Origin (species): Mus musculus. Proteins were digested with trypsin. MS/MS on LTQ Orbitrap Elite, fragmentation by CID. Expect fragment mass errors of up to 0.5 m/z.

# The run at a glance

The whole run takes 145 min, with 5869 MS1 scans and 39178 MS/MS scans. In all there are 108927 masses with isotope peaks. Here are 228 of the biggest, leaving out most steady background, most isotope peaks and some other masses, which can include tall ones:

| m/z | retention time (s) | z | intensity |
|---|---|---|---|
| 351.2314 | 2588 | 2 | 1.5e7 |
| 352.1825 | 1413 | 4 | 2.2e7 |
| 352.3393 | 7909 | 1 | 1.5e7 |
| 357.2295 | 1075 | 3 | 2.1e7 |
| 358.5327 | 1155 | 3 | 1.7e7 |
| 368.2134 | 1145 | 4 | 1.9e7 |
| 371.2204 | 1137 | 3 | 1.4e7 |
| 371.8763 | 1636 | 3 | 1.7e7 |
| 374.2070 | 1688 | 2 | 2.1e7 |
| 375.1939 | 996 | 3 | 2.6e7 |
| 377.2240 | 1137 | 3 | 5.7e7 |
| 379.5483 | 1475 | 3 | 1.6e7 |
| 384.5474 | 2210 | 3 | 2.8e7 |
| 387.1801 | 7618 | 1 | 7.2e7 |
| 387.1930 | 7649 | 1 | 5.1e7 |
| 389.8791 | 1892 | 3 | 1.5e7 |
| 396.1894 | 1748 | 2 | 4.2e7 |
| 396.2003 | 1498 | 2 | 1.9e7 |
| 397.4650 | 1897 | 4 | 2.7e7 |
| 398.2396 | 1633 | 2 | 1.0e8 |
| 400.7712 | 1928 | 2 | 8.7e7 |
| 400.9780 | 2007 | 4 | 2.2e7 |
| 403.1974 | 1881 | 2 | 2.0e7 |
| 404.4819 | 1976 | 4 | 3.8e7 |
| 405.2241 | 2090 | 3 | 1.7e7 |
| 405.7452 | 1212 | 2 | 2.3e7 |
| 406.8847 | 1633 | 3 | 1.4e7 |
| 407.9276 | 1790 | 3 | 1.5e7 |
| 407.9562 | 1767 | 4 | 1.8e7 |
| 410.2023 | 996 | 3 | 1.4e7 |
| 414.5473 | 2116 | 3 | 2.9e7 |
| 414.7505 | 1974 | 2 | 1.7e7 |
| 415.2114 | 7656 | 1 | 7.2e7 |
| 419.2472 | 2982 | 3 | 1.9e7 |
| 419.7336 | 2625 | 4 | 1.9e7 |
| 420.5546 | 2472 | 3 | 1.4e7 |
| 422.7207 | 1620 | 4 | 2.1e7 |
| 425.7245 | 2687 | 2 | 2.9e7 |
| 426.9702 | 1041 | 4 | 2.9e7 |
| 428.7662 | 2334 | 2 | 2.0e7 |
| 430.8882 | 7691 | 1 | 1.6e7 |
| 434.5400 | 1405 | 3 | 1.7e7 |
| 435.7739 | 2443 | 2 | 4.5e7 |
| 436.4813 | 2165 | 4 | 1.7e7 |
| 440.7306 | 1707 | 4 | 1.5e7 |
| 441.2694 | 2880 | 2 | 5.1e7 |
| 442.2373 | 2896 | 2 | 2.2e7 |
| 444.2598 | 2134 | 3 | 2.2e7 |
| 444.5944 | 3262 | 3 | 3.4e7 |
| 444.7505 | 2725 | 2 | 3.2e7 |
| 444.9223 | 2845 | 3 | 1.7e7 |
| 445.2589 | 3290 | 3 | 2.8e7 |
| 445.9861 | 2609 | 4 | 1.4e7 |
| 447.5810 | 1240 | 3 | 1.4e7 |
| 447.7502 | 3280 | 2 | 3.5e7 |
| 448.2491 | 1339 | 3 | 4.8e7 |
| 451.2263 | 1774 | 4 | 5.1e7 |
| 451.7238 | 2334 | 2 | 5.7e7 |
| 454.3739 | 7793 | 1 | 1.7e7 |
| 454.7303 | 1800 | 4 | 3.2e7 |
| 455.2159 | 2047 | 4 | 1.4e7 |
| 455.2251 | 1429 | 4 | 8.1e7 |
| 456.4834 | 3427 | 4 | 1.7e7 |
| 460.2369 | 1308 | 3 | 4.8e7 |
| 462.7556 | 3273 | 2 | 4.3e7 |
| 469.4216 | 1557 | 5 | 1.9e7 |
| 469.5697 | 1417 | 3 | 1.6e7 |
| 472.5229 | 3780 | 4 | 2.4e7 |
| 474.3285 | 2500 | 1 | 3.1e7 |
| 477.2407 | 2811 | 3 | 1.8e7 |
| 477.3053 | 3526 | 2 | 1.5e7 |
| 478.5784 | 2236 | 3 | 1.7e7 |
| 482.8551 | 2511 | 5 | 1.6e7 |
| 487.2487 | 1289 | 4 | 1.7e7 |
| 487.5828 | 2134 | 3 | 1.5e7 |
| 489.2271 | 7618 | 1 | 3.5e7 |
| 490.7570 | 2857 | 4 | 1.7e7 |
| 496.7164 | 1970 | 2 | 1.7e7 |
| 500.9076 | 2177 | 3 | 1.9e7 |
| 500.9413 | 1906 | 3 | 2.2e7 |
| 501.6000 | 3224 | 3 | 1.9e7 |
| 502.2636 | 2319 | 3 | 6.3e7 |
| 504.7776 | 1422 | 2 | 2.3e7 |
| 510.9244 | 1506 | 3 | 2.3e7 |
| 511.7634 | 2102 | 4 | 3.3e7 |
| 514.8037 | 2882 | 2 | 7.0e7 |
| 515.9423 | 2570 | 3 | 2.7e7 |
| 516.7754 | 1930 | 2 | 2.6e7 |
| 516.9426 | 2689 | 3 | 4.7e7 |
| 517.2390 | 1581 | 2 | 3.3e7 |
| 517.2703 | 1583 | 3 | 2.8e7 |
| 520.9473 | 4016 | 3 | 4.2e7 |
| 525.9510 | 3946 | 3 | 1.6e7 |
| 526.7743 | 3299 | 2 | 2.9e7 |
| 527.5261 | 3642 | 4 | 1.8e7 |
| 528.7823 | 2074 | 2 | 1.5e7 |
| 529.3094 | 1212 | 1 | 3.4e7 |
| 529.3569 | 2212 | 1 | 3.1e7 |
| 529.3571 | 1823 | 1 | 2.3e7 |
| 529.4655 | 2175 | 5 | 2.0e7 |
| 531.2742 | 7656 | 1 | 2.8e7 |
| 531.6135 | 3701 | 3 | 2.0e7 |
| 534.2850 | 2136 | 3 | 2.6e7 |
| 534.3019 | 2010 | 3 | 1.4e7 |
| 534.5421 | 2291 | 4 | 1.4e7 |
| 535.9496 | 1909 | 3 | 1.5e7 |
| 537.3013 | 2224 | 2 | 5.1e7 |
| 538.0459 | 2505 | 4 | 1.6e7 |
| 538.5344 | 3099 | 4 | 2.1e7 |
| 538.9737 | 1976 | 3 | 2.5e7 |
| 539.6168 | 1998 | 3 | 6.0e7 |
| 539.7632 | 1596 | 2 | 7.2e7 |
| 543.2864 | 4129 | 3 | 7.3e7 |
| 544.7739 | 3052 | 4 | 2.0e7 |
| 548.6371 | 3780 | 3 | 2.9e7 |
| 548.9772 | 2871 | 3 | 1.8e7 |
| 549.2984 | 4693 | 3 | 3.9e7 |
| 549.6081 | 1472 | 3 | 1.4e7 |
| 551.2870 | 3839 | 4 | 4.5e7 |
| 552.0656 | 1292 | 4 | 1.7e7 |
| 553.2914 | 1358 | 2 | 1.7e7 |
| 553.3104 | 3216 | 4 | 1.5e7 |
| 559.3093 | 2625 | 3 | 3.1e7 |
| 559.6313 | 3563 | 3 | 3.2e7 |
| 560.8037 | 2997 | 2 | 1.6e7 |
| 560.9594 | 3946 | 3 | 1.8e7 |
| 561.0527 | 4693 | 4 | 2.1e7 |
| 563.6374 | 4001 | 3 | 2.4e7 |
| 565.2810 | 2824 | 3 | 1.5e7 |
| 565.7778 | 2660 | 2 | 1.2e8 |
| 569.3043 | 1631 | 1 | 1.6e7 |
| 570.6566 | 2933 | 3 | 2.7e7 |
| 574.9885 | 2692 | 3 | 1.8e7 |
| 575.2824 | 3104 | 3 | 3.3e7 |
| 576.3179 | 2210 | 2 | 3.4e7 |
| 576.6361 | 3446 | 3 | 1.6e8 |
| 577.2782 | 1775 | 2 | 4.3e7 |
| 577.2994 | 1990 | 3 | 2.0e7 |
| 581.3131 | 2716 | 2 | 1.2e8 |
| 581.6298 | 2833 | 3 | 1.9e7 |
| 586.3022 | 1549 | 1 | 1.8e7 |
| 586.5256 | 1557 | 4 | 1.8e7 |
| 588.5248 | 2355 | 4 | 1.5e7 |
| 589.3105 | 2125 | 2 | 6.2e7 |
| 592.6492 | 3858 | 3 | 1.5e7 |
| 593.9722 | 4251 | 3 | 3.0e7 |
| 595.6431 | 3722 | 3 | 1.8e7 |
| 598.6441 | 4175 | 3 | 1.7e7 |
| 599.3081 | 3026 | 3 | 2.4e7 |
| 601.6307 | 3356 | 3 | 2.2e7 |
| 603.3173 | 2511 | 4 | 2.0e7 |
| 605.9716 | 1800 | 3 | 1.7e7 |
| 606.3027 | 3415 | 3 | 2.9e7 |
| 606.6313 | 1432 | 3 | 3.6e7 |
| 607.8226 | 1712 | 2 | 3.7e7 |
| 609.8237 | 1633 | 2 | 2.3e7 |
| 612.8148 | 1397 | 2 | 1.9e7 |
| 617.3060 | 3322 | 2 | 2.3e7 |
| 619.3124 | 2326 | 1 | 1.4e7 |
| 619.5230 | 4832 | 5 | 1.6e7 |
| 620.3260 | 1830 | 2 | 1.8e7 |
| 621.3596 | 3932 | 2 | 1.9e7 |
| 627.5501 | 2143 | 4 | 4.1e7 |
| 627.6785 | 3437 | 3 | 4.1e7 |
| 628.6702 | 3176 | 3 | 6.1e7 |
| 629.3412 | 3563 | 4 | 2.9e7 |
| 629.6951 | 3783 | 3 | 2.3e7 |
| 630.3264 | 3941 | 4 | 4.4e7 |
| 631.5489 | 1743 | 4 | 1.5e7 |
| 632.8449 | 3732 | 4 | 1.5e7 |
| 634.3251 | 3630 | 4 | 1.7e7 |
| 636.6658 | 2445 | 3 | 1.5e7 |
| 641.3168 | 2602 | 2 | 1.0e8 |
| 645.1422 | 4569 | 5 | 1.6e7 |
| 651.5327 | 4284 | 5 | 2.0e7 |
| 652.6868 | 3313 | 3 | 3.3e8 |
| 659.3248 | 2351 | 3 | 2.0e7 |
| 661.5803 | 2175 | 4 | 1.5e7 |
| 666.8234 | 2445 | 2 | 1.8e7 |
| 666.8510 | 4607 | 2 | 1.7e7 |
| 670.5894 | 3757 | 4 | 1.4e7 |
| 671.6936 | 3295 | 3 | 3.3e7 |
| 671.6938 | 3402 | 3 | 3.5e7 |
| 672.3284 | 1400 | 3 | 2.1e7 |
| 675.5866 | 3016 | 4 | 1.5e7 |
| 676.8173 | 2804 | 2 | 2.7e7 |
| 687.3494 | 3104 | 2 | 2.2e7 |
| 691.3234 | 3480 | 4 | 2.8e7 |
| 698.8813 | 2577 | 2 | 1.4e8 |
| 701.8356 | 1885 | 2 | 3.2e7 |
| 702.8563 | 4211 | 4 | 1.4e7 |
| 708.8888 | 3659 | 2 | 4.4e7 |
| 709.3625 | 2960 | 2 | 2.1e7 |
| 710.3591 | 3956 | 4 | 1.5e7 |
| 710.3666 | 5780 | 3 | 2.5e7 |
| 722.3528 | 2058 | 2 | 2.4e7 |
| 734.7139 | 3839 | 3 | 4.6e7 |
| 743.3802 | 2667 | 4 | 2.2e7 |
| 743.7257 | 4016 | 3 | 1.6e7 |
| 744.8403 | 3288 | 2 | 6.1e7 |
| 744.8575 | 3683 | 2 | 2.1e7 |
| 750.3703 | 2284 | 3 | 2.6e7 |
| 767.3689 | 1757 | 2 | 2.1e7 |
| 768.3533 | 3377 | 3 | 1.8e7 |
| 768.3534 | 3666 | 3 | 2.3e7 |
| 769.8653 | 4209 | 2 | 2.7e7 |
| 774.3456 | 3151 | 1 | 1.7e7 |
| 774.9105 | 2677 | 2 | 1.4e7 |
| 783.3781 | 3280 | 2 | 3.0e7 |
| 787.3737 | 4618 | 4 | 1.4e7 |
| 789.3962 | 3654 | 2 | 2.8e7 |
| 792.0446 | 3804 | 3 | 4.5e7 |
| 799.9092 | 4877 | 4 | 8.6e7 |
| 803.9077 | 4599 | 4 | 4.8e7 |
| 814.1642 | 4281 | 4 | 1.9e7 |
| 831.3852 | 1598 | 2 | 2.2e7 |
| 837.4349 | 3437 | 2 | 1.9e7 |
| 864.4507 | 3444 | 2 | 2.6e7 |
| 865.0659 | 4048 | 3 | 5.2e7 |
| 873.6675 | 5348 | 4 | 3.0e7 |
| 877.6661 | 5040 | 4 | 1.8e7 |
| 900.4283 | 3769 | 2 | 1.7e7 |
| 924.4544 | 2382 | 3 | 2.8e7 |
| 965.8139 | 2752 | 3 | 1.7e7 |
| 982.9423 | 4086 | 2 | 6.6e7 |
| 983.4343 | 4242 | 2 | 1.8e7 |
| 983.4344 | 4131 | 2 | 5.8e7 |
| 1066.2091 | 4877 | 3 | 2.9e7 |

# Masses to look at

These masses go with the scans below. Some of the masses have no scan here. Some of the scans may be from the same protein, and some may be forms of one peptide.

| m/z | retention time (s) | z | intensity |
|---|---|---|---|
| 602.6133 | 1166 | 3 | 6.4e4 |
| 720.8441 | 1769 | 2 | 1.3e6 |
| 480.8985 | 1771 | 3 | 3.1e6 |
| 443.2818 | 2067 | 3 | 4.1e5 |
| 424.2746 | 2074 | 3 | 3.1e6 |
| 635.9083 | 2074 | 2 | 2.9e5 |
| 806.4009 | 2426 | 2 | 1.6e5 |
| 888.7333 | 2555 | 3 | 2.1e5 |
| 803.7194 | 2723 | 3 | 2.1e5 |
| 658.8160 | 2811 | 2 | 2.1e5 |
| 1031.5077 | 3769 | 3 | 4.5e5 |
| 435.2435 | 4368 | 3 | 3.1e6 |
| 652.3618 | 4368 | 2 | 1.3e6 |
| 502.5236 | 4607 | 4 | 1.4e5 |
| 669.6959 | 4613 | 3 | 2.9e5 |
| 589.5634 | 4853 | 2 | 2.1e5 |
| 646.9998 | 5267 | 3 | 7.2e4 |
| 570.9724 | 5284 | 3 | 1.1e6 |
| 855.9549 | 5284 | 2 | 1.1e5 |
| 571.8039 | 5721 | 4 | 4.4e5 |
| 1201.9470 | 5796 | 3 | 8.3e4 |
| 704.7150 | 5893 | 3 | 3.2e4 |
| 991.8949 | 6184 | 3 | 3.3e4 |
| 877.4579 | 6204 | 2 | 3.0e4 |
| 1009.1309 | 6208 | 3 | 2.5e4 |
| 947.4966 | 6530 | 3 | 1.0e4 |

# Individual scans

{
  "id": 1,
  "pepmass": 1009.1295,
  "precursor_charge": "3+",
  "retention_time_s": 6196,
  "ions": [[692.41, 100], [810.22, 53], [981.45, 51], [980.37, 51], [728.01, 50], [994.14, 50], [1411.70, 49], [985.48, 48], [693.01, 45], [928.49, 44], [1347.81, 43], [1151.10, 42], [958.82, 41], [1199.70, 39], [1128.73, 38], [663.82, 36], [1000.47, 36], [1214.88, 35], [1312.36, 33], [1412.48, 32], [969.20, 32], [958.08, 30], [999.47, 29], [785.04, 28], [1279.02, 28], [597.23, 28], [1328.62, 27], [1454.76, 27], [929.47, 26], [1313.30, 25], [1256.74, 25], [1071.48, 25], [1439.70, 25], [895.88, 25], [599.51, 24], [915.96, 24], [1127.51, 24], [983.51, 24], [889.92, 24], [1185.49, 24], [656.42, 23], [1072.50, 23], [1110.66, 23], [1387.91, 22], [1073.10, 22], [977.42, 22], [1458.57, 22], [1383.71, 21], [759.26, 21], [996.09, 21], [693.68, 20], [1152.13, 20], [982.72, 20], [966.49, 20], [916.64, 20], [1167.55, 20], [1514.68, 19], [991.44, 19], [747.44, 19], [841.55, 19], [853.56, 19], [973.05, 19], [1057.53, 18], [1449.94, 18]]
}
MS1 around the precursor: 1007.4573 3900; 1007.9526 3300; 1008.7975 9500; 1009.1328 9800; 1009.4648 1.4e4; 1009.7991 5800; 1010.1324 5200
Fragment ions:
b12	1167.55
b14^2+ +C(cam)G	693.01
b27^2+	1439.70
b10-18	977.42
Proposed sequence: LTGTKYGC(cam)GGGDC(cam)GAC(cam)TVMISRYDPISK selected as M+1
Confidence in the match: possible

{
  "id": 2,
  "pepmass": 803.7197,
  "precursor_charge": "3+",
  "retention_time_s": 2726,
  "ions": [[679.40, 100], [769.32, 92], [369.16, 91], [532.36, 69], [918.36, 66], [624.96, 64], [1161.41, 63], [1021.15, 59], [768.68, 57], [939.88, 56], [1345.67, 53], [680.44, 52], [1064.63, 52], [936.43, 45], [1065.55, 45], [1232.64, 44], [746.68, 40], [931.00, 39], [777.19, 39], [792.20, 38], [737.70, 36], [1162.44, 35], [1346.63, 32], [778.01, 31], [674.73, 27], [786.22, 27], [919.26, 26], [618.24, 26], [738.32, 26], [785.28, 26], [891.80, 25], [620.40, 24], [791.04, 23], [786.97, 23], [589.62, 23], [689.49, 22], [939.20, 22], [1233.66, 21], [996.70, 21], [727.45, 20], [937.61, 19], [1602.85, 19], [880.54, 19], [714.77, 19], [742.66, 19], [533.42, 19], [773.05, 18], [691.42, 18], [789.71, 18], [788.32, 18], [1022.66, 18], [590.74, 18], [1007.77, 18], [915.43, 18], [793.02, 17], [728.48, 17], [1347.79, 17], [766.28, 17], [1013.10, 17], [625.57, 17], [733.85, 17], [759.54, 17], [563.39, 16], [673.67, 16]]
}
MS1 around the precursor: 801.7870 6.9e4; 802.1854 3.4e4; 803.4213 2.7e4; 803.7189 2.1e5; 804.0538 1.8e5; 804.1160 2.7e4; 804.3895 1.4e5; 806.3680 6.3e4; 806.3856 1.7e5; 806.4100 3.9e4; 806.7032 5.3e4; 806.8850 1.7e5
Fragment ions:
y3 +PPR	369.16
y4 +Y	532.36
y5 +F	679.40
y7 +EK	936.43
y8 +Q	1064.63
y9^2+ +I	589.62
y10^2+ +A	624.96
y12^2+ +QD	746.68
y17^2+	996.70
b6	618.24
b7 +A	689.49
b9 +ND	918.36
b12 +QDA	1232.64
b13 +I	1345.67
b14^2+ +Q	737.70
b15 +E	1602.85
b17^2+ +KF	939.88
b18^2+ +Y	1021.15
b8-18	785.28
b13^2+ or y11-18^2+	673.67
b11 or y20^2+	1161.41
y4 iso1	533.42
y5 iso1	680.44
b9 iso1	919.26
y7 iso1	937.61
y8 iso1	1065.55
b12 iso1	1233.66
b13 iso1	1346.63
Proposed sequence: SSSRAEANDQDAIQEKFYPPR
Confidence in the match: confident

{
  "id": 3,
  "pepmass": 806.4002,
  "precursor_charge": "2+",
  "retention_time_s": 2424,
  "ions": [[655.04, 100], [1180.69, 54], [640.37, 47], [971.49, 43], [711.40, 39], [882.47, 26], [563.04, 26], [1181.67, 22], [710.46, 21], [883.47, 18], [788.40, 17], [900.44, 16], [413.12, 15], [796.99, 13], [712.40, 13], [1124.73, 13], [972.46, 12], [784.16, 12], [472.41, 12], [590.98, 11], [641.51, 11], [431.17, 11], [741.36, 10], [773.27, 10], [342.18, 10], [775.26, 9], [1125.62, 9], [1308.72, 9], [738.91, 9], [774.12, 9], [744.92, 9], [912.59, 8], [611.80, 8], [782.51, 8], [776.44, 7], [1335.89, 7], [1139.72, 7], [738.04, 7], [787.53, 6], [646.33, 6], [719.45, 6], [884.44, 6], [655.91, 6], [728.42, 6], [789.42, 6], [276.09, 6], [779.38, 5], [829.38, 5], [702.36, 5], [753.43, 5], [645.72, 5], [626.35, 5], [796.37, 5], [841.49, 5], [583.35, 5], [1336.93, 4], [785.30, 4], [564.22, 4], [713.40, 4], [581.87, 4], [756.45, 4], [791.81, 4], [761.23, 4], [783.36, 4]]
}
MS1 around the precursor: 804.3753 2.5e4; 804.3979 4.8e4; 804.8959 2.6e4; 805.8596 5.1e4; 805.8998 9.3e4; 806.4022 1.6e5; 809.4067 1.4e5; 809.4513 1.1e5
Fragment ions:
y2 +EK	276.09
y4 +PV	472.41
y6 +PA	640.37
y7 +A	711.40
y8 +A	782.51
y12	1180.69
y12^2+	590.98
y13^2+ +A	626.35
y15^2+ +ET	741.36
b10	972.46
y12-18^2+	581.87
y6 iso1	641.51
y7 iso1	712.40
y8 iso1	783.36
y12 iso1	1181.67
Proposed sequence: (carb)-SETAPAETAAPAPVEK
Confidence in the match: probable

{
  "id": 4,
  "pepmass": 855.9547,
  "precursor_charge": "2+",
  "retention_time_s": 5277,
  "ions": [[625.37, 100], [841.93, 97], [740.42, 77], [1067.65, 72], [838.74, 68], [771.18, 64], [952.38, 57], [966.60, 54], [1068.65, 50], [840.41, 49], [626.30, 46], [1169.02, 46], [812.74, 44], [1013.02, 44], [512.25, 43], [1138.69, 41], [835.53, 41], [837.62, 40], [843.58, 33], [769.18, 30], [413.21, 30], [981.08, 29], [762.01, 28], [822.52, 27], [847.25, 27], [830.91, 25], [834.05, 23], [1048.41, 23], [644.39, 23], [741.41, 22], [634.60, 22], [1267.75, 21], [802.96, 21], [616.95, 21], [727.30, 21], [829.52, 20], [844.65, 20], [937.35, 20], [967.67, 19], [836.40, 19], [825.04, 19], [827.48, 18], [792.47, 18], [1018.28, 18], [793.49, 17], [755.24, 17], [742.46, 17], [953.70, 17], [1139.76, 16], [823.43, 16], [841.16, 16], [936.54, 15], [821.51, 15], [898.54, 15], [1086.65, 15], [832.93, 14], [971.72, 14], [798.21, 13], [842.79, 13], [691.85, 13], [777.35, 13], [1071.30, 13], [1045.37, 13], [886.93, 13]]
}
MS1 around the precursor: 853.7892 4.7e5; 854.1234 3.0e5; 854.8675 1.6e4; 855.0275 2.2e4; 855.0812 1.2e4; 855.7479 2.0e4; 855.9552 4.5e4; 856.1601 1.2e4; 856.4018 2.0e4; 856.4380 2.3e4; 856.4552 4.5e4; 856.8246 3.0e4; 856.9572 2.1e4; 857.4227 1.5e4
Fragment ions:
y3 +THR	413.21
y4 +V	512.25
y5 +I	625.37
y6 +D	740.42
y8 +II	966.60
y9 +T	1067.65
y10 +A	1138.69
y11 +E	1267.75
y11^2+	634.60
y12^2+ +D	691.85
y14^2+ +GT	771.18
y15^2+ +I	827.48
b7	644.39
b11	1086.65
b8-18	727.30
b9-18	840.41
p-18^2+	847.25
y5 iso1	626.30
y6 iso1	741.41
y8 iso1	967.67
y9 iso1	1068.65
y10 iso1	1139.76
Proposed sequence: GIGTDEATIIDIVTHR
Confidence in the match: confident

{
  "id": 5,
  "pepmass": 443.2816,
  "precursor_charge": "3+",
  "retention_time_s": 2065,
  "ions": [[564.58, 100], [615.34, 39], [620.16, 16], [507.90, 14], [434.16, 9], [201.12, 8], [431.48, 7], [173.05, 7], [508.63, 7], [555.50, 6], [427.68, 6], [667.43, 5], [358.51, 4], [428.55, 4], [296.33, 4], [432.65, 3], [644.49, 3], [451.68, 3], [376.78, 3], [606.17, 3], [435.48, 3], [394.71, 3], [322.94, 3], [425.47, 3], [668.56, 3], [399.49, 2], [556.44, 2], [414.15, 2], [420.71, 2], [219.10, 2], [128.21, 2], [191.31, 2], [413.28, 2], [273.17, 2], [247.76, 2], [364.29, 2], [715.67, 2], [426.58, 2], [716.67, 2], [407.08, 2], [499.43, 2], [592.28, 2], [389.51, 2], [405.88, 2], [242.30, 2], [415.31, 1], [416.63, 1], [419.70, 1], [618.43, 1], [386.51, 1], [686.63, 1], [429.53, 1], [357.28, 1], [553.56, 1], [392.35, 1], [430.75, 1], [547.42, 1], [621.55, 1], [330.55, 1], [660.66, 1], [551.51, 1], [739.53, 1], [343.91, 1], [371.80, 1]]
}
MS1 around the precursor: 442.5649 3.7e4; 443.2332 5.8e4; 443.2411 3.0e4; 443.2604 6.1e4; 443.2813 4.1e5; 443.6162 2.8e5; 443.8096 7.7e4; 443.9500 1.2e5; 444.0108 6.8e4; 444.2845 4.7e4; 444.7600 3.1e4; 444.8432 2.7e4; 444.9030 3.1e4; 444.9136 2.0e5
Fragment ions:
y8^2+	507.90
y9^2+ +L	564.58
y10^2+ +T	615.34
b2 +VT	201.12
b3-18	296.33
Proposed sequence: VTLLIKDVNK(cam)K
Confidence in the match: possible
Other contenders: VTLLIKD(cam)VNKK (unlikely)
These differ only in where the modification sits.

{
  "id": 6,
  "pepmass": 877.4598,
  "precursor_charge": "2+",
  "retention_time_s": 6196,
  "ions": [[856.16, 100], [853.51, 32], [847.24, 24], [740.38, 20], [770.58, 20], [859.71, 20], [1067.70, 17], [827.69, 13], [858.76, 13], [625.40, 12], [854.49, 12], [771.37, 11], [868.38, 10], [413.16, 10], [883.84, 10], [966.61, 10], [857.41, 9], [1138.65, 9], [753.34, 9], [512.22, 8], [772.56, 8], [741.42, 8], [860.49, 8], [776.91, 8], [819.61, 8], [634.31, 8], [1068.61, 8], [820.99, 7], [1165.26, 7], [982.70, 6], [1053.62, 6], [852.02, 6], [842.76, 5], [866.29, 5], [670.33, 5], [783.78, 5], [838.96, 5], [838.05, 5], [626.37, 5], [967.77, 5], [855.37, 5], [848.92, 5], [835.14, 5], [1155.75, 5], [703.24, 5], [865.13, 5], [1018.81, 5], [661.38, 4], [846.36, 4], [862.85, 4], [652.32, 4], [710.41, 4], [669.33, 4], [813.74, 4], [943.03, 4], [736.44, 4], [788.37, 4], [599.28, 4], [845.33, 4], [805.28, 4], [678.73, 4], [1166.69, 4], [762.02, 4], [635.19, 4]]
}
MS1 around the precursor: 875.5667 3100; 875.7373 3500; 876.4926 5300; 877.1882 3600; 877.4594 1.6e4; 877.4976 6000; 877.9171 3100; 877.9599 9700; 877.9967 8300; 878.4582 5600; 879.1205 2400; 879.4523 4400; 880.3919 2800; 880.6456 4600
Compared with scan 4, this peptide measures about 43.01 Da heavier. Recurring here: that scan's y3, y4, y5, y6, y8, y9, y10 and y15^2+.
Fragment ions:
y3 +THR	413.16
y4 +V	512.22
y5 +I	625.40
y6 +D	740.38
y7 +I	853.51
y8 +I	966.61
y9 +T	1067.70
y10 +A	1138.65
y15^2+	827.69
b8	788.37
b7-18	669.33
p-18^2+	868.38
y5 iso1	626.37
y6 iso1	741.42
y7 iso1	854.49
y8 iso1	967.77
y9 iso1	1068.61
Proposed sequence: (carb)-GIGTDEATIIDIVTHR
Confidence in the match: likely

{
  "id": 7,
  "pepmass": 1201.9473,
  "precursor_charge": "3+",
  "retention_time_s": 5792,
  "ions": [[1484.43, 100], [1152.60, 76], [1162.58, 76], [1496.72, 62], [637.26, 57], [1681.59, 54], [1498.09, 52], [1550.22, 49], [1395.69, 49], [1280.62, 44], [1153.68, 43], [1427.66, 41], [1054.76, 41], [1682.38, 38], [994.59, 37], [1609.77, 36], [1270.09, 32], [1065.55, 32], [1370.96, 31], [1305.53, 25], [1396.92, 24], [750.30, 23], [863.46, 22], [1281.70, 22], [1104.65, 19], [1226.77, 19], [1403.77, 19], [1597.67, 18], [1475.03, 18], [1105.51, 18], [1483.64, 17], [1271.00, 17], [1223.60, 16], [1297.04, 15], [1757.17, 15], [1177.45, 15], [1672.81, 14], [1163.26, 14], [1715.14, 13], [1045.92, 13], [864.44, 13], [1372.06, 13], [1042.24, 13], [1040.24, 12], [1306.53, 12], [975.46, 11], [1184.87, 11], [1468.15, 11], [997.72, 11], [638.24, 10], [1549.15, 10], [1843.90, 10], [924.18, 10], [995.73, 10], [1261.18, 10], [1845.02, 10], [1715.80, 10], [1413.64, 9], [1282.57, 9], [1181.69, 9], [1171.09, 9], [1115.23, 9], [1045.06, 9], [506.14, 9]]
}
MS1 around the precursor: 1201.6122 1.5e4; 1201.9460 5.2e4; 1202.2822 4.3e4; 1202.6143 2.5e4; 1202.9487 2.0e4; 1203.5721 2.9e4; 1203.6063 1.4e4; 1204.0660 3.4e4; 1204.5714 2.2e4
Fragment ions:
y4	506.14
y5 +M	637.26
y6 +I	750.30
y7 +L	863.46
y8 +M	994.59
y9 +A	1065.55
y10 +S	1152.60
y11 +A	1223.60
y12 +G	1280.62
y13 +D	1395.69
y14 +T	1496.72
y15 +L	1609.77
y17 +SF	1843.90
y27^2+	1403.77
y28^2+ +K	1468.15
y30^2+ +FI	1597.67
y32^2+ +PA	1681.59
b20^2+	1054.76
b22^2+ +TD	1162.58
b24^2+ +GA	1226.77
b25^2+ +S	1270.09
b26^2+ +A	1305.53
b27^2+ +M	1370.96
b28^2+ +L	1427.66
b29^2+ +I	1484.43
b30^2+ +M	1550.22
b33^2+ +SED	1715.80
y32-18^2+	1672.81
b25-18^2+	1261.18
y5 iso1	638.24
y7 iso1	864.44
y8 iso1	995.73
y10 iso1	1153.68
y12 iso1	1281.70
y17 iso1	1845.02
Proposed sequence: LKPAFIKPYGTVTAAN(deam)SSFLTDGASAMLIMSEDR
Confidence in the match: likely

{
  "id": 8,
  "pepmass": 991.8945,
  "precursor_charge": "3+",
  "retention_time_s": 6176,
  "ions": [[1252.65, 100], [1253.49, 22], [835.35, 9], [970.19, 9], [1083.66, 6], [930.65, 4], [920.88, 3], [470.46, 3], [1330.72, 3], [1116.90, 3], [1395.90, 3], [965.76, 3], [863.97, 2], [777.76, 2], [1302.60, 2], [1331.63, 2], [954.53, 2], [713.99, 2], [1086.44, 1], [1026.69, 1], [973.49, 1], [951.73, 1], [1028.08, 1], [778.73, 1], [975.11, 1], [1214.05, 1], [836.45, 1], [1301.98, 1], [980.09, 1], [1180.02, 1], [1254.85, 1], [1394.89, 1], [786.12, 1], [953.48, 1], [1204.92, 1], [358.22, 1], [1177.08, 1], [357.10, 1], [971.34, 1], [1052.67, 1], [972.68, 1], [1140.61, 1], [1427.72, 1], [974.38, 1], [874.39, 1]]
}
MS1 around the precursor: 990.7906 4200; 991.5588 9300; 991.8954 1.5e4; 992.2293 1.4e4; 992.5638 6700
Fragment ions:
y15^2+	777.76
y17^2+ +TA	863.97
y18^2+ +L	920.88
y19^2+ +V	970.19
y24^2+	1252.65
y24^3+	835.35
b5	470.46
Proposed sequence: IAEGVPQLLIVLTAEPSGDDVRGPSVVLK selected as M+1
Confidence in the match: unlikely

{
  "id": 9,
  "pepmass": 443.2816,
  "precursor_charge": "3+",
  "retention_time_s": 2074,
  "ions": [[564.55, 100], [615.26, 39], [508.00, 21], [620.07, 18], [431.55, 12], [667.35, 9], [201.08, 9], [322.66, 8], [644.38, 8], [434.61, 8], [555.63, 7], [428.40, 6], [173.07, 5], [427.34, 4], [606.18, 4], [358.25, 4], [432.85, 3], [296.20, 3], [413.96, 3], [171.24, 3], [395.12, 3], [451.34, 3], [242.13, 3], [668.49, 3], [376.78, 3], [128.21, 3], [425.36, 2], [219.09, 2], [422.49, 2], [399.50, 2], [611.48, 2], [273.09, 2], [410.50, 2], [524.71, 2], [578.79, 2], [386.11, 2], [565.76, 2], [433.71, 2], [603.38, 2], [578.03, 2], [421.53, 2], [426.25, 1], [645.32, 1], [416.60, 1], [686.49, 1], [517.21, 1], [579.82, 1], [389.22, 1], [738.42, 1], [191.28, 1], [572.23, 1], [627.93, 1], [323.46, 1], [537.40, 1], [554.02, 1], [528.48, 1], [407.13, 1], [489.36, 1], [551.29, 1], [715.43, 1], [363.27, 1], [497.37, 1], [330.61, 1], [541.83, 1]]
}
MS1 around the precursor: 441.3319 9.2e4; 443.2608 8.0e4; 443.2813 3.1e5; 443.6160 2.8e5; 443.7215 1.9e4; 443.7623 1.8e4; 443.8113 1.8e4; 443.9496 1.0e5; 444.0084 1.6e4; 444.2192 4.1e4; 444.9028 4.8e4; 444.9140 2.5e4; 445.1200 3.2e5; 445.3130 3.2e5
Fragment ions:
y7^2+	451.34
y8^2+ +L	508.00
y9^2+ +L	564.55
y10^2+ +T	615.26
b2 +VT	201.08
b4 +LL	427.34
b3-18	296.20
a2	173.07
Proposed sequence: VTLLIKDVNK(cam)K
Confidence in the match: unlikely
Other contenders: VTLLIK(cam)DVNKK (unlikely); VTLLIKD(cam)VNKK (unlikely)
These differ only in where the modification sits.

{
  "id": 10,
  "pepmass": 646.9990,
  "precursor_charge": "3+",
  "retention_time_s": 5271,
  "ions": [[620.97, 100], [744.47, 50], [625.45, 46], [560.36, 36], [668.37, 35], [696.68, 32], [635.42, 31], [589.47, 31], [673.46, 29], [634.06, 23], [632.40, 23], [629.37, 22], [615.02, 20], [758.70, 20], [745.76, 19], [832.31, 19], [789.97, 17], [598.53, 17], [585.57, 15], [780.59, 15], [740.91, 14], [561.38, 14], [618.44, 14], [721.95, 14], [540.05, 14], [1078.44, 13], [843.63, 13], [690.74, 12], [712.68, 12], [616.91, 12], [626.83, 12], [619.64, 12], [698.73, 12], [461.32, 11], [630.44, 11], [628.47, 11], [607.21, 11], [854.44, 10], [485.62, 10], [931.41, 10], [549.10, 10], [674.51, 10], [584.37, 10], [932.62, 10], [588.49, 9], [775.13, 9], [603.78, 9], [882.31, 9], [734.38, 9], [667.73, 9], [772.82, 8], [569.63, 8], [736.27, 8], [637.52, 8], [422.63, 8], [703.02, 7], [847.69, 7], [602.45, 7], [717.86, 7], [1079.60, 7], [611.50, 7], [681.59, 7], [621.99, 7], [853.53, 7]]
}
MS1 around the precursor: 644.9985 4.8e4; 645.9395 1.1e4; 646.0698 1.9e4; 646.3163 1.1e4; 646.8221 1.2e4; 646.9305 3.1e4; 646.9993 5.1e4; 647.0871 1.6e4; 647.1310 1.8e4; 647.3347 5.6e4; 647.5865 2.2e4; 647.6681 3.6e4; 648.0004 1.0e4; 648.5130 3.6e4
Fragment ions:
y4	461.32
y5 +V	560.36
y6 +I	673.46
y7 +A	744.47
y8 +V	843.63
y8^2+	422.63
y16^2+	832.31
b6	635.42
b11^2+	598.53
b12^2+ +A	634.06
b13^2+ +I	690.74
b16^2+ +VQS	847.69
b13-18^2+	681.59
y5 iso1	561.38
y6 iso1	674.51
Proposed sequence: EM(ox)SGDVKDAFVAIVQSVK
Confidence in the match: confident

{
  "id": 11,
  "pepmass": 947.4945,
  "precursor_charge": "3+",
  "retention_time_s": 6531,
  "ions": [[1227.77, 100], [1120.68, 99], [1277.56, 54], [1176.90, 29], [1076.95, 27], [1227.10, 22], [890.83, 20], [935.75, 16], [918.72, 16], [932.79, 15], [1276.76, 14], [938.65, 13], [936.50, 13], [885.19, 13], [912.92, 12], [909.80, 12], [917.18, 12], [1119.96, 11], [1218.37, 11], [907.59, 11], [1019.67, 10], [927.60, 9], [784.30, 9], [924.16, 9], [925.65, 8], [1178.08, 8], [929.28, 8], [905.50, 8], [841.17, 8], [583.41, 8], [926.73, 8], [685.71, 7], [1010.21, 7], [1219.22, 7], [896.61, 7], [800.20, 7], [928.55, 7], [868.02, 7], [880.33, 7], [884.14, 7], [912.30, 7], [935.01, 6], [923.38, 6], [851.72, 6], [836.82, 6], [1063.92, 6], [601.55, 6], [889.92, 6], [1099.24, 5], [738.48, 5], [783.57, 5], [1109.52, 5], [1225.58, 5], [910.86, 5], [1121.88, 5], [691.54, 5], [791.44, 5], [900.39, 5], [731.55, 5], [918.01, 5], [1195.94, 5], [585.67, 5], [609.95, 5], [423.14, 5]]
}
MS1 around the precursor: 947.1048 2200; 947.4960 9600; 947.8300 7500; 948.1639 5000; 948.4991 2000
Fragment ions:
y8	900.39
y14^2+	784.30
y16^2+ +TI	890.83
y18^2+ +EQ	1019.67
y19^2+ +D	1076.95
y20^2+ +S	1120.68
y22^2+ +TL	1227.77
y23^2+ +V	1277.56
y11-18	1225.58
b5-18	583.41
Proposed sequence: TWVTLSDEQTILPLVDEALQ(deam)HTTTK
Confidence in the match: possible
Other contenders: TWVTLSDEQ(deam)TILPLVDEALQHTTTK (unlikely); TWVTLSDEQTILPLVDEALQHTTTK selected as M+1 (unlikely)

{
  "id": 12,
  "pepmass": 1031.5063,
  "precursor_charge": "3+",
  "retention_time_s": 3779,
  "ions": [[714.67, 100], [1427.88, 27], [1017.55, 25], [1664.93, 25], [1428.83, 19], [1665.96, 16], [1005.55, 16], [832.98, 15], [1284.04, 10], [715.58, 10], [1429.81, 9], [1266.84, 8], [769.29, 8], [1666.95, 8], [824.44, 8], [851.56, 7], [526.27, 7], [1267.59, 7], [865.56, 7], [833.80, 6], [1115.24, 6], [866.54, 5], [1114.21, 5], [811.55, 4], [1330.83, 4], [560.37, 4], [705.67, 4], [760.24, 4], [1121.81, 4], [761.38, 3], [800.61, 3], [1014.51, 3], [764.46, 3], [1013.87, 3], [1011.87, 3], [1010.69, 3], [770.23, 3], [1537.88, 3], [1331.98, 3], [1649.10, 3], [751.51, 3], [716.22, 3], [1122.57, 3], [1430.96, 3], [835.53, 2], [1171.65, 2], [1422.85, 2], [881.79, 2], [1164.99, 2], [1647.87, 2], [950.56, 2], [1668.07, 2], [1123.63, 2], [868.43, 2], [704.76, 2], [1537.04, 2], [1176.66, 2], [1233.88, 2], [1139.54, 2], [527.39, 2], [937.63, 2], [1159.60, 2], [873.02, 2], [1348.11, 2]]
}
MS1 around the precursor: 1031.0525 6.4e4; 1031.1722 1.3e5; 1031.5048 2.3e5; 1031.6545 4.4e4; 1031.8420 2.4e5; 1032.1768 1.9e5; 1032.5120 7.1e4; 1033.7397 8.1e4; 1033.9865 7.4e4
Fragment ions:
y5	560.37
y7 +GF	764.46
y8 +S	851.56
y9 +V	950.56
y11 +PE	1176.66
y13 +PG	1330.83
y14 +P	1427.88
y14^2+	714.67
y24^2+	1284.04
b4	526.27
b6 +PQ	751.51
b14	1664.93
b14^2+	832.98
b15^2+ +P	881.79
b23^2+	1266.84
b26^2+ +PSQ	1422.85
y15-18	1537.88
b14-17	1647.87
b4 iso1	527.39
y13 iso1	1331.98
y14 iso1	1428.83
b14 iso1	1665.96
Proposed sequence: HFIQPQN(deam)PC(cam)GSRLQPPGPEVSGFPSQTK selected as M+1
Confidence in the match: likely
Other contenders: HFIQPQNPC(cam)GSRLQ(deam)PPGPEVSGFPSQTK selected as M+1 (unlikely); HFIQPQ(deam)NPC(cam)GSRLQPPGPEVSGFPSQTK selected as M+1 (unlikely)

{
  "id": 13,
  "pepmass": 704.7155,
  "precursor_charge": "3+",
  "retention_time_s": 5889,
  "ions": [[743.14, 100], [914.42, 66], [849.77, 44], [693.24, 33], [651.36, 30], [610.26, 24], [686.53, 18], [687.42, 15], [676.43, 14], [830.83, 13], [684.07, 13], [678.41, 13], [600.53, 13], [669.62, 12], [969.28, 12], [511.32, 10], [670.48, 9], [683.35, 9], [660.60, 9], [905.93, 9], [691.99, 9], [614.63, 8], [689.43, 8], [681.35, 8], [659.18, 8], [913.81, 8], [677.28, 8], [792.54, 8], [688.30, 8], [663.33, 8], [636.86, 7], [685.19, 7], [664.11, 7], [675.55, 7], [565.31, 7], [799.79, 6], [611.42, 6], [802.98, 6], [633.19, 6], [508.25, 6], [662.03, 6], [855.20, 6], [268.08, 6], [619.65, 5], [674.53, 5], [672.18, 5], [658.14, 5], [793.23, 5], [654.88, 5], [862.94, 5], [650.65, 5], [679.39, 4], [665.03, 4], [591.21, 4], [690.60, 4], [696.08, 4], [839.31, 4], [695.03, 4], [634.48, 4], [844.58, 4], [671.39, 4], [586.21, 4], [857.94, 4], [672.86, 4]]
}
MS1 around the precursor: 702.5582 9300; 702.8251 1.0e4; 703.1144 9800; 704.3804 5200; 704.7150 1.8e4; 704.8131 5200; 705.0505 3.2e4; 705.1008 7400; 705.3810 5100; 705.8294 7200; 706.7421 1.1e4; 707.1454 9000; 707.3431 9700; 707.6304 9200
Fragment ions:
y10^2+	508.25
y12^2+ +AL	600.53
y13^2+ +T	651.36
y15^2+ +AI	743.14
y16^2+ +V	792.54
y17^2+ +N	849.77
y18^2+ +E	914.42
b4-18	511.32
b5-18	610.26
b6-18	681.35
b5-18 iso1	611.42
Proposed sequence: (cam)-EVENVAITALEGLKGDLAGR
Confidence in the match: unlikely
Other contenders: E(cam)VENVAITALEGLKGDLAGR (unlikely)
These differ only in where the modification sits.

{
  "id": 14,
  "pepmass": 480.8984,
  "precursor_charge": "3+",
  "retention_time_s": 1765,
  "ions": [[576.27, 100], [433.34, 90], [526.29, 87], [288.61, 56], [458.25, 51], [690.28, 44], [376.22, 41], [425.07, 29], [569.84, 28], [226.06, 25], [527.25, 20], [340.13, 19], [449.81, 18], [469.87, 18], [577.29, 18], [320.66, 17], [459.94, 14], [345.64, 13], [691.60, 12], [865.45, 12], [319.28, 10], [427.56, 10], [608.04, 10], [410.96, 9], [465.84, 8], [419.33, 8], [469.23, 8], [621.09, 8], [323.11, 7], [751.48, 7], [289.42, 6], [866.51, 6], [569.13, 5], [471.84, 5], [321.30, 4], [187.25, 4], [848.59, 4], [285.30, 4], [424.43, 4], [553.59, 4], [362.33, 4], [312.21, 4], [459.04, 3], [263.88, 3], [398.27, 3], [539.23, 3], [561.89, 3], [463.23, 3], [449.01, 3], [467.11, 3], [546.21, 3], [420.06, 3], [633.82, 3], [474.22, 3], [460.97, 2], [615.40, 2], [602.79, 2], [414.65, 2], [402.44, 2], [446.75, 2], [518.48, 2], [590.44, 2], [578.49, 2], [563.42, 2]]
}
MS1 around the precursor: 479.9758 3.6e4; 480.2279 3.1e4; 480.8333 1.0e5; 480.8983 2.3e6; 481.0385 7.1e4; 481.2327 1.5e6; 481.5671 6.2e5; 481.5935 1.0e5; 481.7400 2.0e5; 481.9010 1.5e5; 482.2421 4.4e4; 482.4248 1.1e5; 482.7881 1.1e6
Fragment ions:
y3 +GSR	319.28
y5 +PC(cam)	576.27
y5^2+	288.61
y6 +N	690.28
y6^2+	345.64
y8^2+ +PQ	458.25
b3 +HFI	398.27
b4 +Q	526.29
b5^2+ +P	312.21
b6 +Q	751.48
b6^2+	376.22
b7 +N	865.45
b7^2+	433.34
b9^2+ +PC(cam)	561.89
b10^2+ +G	590.44
b11^2+ +S	633.82
y10-18^2+	569.84
b4 iso1	527.25
y5 iso1	577.29
b7 iso1	866.51
Proposed sequence: HFIQPQNPC(cam)GSR
Confidence in the match: confident

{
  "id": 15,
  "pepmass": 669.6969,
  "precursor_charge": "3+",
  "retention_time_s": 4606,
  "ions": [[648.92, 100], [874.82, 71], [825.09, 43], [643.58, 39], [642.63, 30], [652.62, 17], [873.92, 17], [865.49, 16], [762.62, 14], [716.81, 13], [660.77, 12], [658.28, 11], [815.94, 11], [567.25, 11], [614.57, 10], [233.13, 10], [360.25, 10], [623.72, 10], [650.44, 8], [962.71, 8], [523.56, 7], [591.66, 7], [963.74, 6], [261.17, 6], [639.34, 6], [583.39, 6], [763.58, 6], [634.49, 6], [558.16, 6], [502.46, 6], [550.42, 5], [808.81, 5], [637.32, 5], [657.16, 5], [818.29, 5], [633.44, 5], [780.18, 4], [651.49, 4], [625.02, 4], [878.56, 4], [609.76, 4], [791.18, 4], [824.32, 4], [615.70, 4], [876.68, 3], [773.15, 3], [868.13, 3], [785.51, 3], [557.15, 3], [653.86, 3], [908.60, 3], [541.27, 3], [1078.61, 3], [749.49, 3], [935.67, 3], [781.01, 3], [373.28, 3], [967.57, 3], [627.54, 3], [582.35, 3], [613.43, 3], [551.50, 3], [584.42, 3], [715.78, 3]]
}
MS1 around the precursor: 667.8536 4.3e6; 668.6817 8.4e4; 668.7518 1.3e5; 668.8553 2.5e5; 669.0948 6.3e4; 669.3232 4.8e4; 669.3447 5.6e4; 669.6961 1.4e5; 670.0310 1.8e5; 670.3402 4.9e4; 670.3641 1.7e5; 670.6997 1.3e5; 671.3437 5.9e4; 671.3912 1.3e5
Fragment ions:
y3 +VVR	373.28
y4 +E	502.46
y6 +IF	762.62
y8 +SL	962.71
y11^2+ +GFH	652.62
y12^2+ +K	716.81
y15^2+ +VSE	873.92
b2 +M(ox)I	261.17
b3 +V	360.25
b8	908.60
b10^2+ +HS	567.25
y11-18^2+	643.58
b11-18^2+	614.57
a2	233.13
b11^2+ or y10^2+	623.72
y14-17^2+ or y14-18^2+	815.94
y6 iso1	763.58
Proposed sequence: M(ox)IVSEKGFHSLIFEVVR
Confidence in the match: confident

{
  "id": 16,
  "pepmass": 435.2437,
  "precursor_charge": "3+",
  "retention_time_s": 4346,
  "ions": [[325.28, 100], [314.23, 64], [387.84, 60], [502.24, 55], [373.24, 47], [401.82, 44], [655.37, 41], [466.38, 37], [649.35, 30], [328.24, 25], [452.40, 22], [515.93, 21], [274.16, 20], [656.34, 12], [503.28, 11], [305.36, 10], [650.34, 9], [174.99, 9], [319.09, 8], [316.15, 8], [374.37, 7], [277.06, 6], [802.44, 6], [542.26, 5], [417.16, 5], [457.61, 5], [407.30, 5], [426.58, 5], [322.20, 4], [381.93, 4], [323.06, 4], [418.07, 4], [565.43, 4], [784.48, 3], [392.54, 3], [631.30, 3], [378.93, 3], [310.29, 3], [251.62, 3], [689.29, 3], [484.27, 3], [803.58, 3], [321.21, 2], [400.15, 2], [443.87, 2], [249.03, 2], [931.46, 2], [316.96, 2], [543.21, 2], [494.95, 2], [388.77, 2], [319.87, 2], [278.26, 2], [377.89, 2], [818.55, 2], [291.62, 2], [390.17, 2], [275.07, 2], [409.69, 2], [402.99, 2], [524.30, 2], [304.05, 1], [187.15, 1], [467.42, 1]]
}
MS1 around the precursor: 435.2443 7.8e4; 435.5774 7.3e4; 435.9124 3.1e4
Fragment ions:
y1 +R	174.99
y2 +V	274.16
y3 +V	373.24
y4 +E	502.24
y4^2+	251.62
y5 +F	649.35
y5^2+	325.28
y6^2+ +I	381.93
b5	542.26
b6 +I	655.37
b6^2+	328.24
b7 +F	802.44
b7^2+	401.82
b8 +E	931.46
b8^2+	466.38
b9^2+ +V	515.93
b10^2+ +V	565.43
y4-18	484.27
y5-18	631.30
b6-18^2+	319.09
b7-18	784.48
a3	314.23
y3 iso1	374.37
y4 iso1	503.28
b5 iso1	543.21
y5 iso1	650.34
b6 iso1	656.34
b7 iso1	803.58
Proposed sequence: GFHSLIFEVVR
Confidence in the match: confident

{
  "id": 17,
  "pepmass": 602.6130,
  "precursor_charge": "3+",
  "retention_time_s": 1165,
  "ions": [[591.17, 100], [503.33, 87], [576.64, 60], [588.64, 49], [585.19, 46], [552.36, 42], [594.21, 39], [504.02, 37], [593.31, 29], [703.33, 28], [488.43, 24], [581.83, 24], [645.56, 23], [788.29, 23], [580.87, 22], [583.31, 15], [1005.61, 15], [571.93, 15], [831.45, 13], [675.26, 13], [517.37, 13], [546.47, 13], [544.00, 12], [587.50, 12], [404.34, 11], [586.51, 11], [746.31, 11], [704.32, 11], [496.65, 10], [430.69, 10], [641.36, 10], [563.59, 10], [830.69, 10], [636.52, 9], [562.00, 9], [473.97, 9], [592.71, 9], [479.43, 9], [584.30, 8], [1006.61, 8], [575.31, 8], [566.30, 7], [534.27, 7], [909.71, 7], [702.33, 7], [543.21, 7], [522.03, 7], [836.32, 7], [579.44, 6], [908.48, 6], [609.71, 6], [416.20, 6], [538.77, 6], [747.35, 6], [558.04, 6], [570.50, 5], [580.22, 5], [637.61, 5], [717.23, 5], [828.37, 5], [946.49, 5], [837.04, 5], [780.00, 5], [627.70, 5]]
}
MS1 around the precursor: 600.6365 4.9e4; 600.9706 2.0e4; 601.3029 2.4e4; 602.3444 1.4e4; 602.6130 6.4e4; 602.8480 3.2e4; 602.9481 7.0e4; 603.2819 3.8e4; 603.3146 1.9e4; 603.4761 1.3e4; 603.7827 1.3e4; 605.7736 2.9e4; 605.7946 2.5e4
Fragment ions:
y3 +QEK	404.34
y4 +I	517.37
y5 +A	588.64
y6 +D	703.33
y8 +DQ	946.49
y8^2+	473.97
y10^2+ +AN	566.30
y14^2+	788.29
b5	546.47
b6 +E	675.26
b7 +A	746.31
b8^2+ +N	430.69
b9^2+ +D	488.43
b10^2+ +Q	552.36
b12^2+ +DA	645.56
b15^2+ +IQE	830.69
b9-18^2+	479.43
b12-18^2+	636.52
y7 or y15^2+	831.45
y6 iso1	704.32
b7 iso1	747.35
Proposed sequence: (cam)-SSSRAEANDQDAIQEK
Confidence in the match: likely

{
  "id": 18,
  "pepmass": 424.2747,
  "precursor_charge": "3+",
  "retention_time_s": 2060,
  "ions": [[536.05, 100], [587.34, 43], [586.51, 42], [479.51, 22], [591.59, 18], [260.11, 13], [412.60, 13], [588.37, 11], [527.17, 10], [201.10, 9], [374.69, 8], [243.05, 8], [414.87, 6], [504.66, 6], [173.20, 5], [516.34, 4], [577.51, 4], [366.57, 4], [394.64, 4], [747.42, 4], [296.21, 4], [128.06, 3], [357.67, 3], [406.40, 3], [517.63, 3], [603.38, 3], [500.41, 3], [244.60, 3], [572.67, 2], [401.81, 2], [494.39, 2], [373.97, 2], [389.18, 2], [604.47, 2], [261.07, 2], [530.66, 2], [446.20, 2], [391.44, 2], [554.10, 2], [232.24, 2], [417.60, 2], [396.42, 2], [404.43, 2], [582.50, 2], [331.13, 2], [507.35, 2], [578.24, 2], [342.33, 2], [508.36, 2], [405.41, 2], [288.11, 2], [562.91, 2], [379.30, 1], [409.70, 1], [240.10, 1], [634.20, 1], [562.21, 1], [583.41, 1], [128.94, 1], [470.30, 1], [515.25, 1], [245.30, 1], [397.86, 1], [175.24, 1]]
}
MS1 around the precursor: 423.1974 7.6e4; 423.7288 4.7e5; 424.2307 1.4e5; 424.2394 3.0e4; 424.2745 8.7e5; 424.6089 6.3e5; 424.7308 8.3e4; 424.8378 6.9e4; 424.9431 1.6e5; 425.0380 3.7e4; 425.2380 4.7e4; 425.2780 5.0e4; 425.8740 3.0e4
Fragment ions:
y3 +NKK	389.18
y5 +DV	603.38
y8^2+ +LIK	479.51
y9^2+ +L	536.05
y10^2+ +T	586.51
b2 +VT	201.10
b3-18	296.21
a2	173.20
y9-18^2+ or y9-17^2+	527.17
Proposed sequence: VTLLIKDVNKK
Confidence in the match: confident

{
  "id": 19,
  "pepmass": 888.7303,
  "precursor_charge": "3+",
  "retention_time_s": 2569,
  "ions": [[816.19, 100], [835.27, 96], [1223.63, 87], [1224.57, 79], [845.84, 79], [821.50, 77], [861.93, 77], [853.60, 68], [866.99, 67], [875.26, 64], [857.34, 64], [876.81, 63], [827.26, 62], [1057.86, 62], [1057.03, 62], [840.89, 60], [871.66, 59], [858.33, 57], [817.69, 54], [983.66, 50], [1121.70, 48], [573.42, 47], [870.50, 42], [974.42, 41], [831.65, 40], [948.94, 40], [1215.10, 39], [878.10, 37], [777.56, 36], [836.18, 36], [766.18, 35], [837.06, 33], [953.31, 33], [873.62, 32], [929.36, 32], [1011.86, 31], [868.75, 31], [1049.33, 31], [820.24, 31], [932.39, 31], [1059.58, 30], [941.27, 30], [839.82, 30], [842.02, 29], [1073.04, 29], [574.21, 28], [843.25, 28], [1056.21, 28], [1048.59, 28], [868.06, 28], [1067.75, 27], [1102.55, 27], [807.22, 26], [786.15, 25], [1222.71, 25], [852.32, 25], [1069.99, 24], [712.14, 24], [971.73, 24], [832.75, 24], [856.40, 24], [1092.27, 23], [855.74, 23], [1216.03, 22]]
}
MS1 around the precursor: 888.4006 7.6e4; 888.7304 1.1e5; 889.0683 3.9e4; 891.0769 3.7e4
Fragment ions:
y17^2+	983.66
y18^2+ +F	1057.03
y20^3+ +DK	786.15
b7	929.36
b20^2+	1223.63
b13^2+ or b21^3+	839.82
Proposed sequence: C(cam)FDKFC(cam)ANTC(cam)VDC(cam)RKPISADAK selected as M+1
Confidence in the match: possible

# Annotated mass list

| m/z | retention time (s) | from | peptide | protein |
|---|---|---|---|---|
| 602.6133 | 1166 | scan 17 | (cam)-SSSRAEANDQDAIQEK (uncertain) | Myot, if the peptide is right |
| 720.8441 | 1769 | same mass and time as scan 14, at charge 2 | HFIQPQNPC(cam)GSR | Myot |
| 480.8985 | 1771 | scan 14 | HFIQPQNPC(cam)GSR | Myot |
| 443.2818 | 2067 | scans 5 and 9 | VTLLIKDVNK(cam)K (uncertain) | Myot, if the peptide is right |
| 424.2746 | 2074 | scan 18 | VTLLIKDVNKK | Myot |
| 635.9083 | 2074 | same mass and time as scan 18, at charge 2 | VTLLIKDVNKK | Myot |
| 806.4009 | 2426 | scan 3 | (carb)-SETAPAETAAPAPVEK | H1-5 |
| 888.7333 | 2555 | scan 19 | C(cam)FDKFC(cam)ANTC(cam)VDC(cam)RKPISADAK selected as M+1 (only a guess) | Fhl1, if the peptide is right |
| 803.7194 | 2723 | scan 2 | SSSRAEANDQDAIQEKFYPPR | Myot |
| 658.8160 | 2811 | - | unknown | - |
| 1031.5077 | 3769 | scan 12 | HFIQPQN(deam)PC(cam)GSRLQPPGPEVSGFPSQTK selected as M+1 (uncertain) | Myot |
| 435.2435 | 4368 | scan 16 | GFHSLIFEVVR | Myot |
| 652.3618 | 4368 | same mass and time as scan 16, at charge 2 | GFHSLIFEVVR | Myot |
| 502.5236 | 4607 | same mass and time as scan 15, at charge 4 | M(ox)IVSEKGFHSLIFEVVR | Myot |
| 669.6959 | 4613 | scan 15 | M(ox)IVSEKGFHSLIFEVVR | Myot |
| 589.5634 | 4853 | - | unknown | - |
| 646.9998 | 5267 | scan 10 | EM(ox)SGDVKDAFVAIVQSVK | Anxa6 |
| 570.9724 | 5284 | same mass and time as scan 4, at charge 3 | GIGTDEATIIDIVTHR | Anxa6 |
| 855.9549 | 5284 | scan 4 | GIGTDEATIIDIVTHR | Anxa6 |
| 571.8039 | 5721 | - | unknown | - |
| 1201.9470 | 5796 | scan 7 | LKPAFIKPYGTVTAAN(deam)SSFLTDGASAMLIMSEDR (uncertain) | Hadhb, if the peptide is right |
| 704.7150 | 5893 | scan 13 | (cam)-EVENVAITALEGLKGDLAGR (only a guess) | Ckmt2, if the peptide is right |
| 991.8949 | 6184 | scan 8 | IAEGVPQLLIVLTAEPSGDDVRGPSVVLK selected as M+1 (only a guess) | Col6a3, if the peptide is right |
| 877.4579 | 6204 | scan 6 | (carb)-GIGTDEATIIDIVTHR (uncertain) | Anxa6, if the peptide is right |
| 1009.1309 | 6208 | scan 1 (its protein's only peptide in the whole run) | LTGTKYGC(cam)GGGDC(cam)GAC(cam)TVMISRYDPISK selected as M+1 (only a guess) | Aox3, if the peptide is right (rests on one peptide) |
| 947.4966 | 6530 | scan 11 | TWVTLSDEQTILPLVDEALQ(deam)HTTTK (only a guess) | Lama2, if the peptide is right |

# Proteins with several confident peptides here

- Scans 2, 12, 14, 15, 16 and 18: 6 peptides of Myotilin (Myot, Q9JIF9). These scans cover residues 9-36, 229-249, 296-312 and 404-414 of its 496 residues. Scans 5, 9 and 17 may belong here too.
- Scans 4 and 10: 2 peptides of Annexin A6 (Anxa6, P14824). These scans cover residues 378-393 and 581-598 of its 673 residues. Scan 6 may belong here too.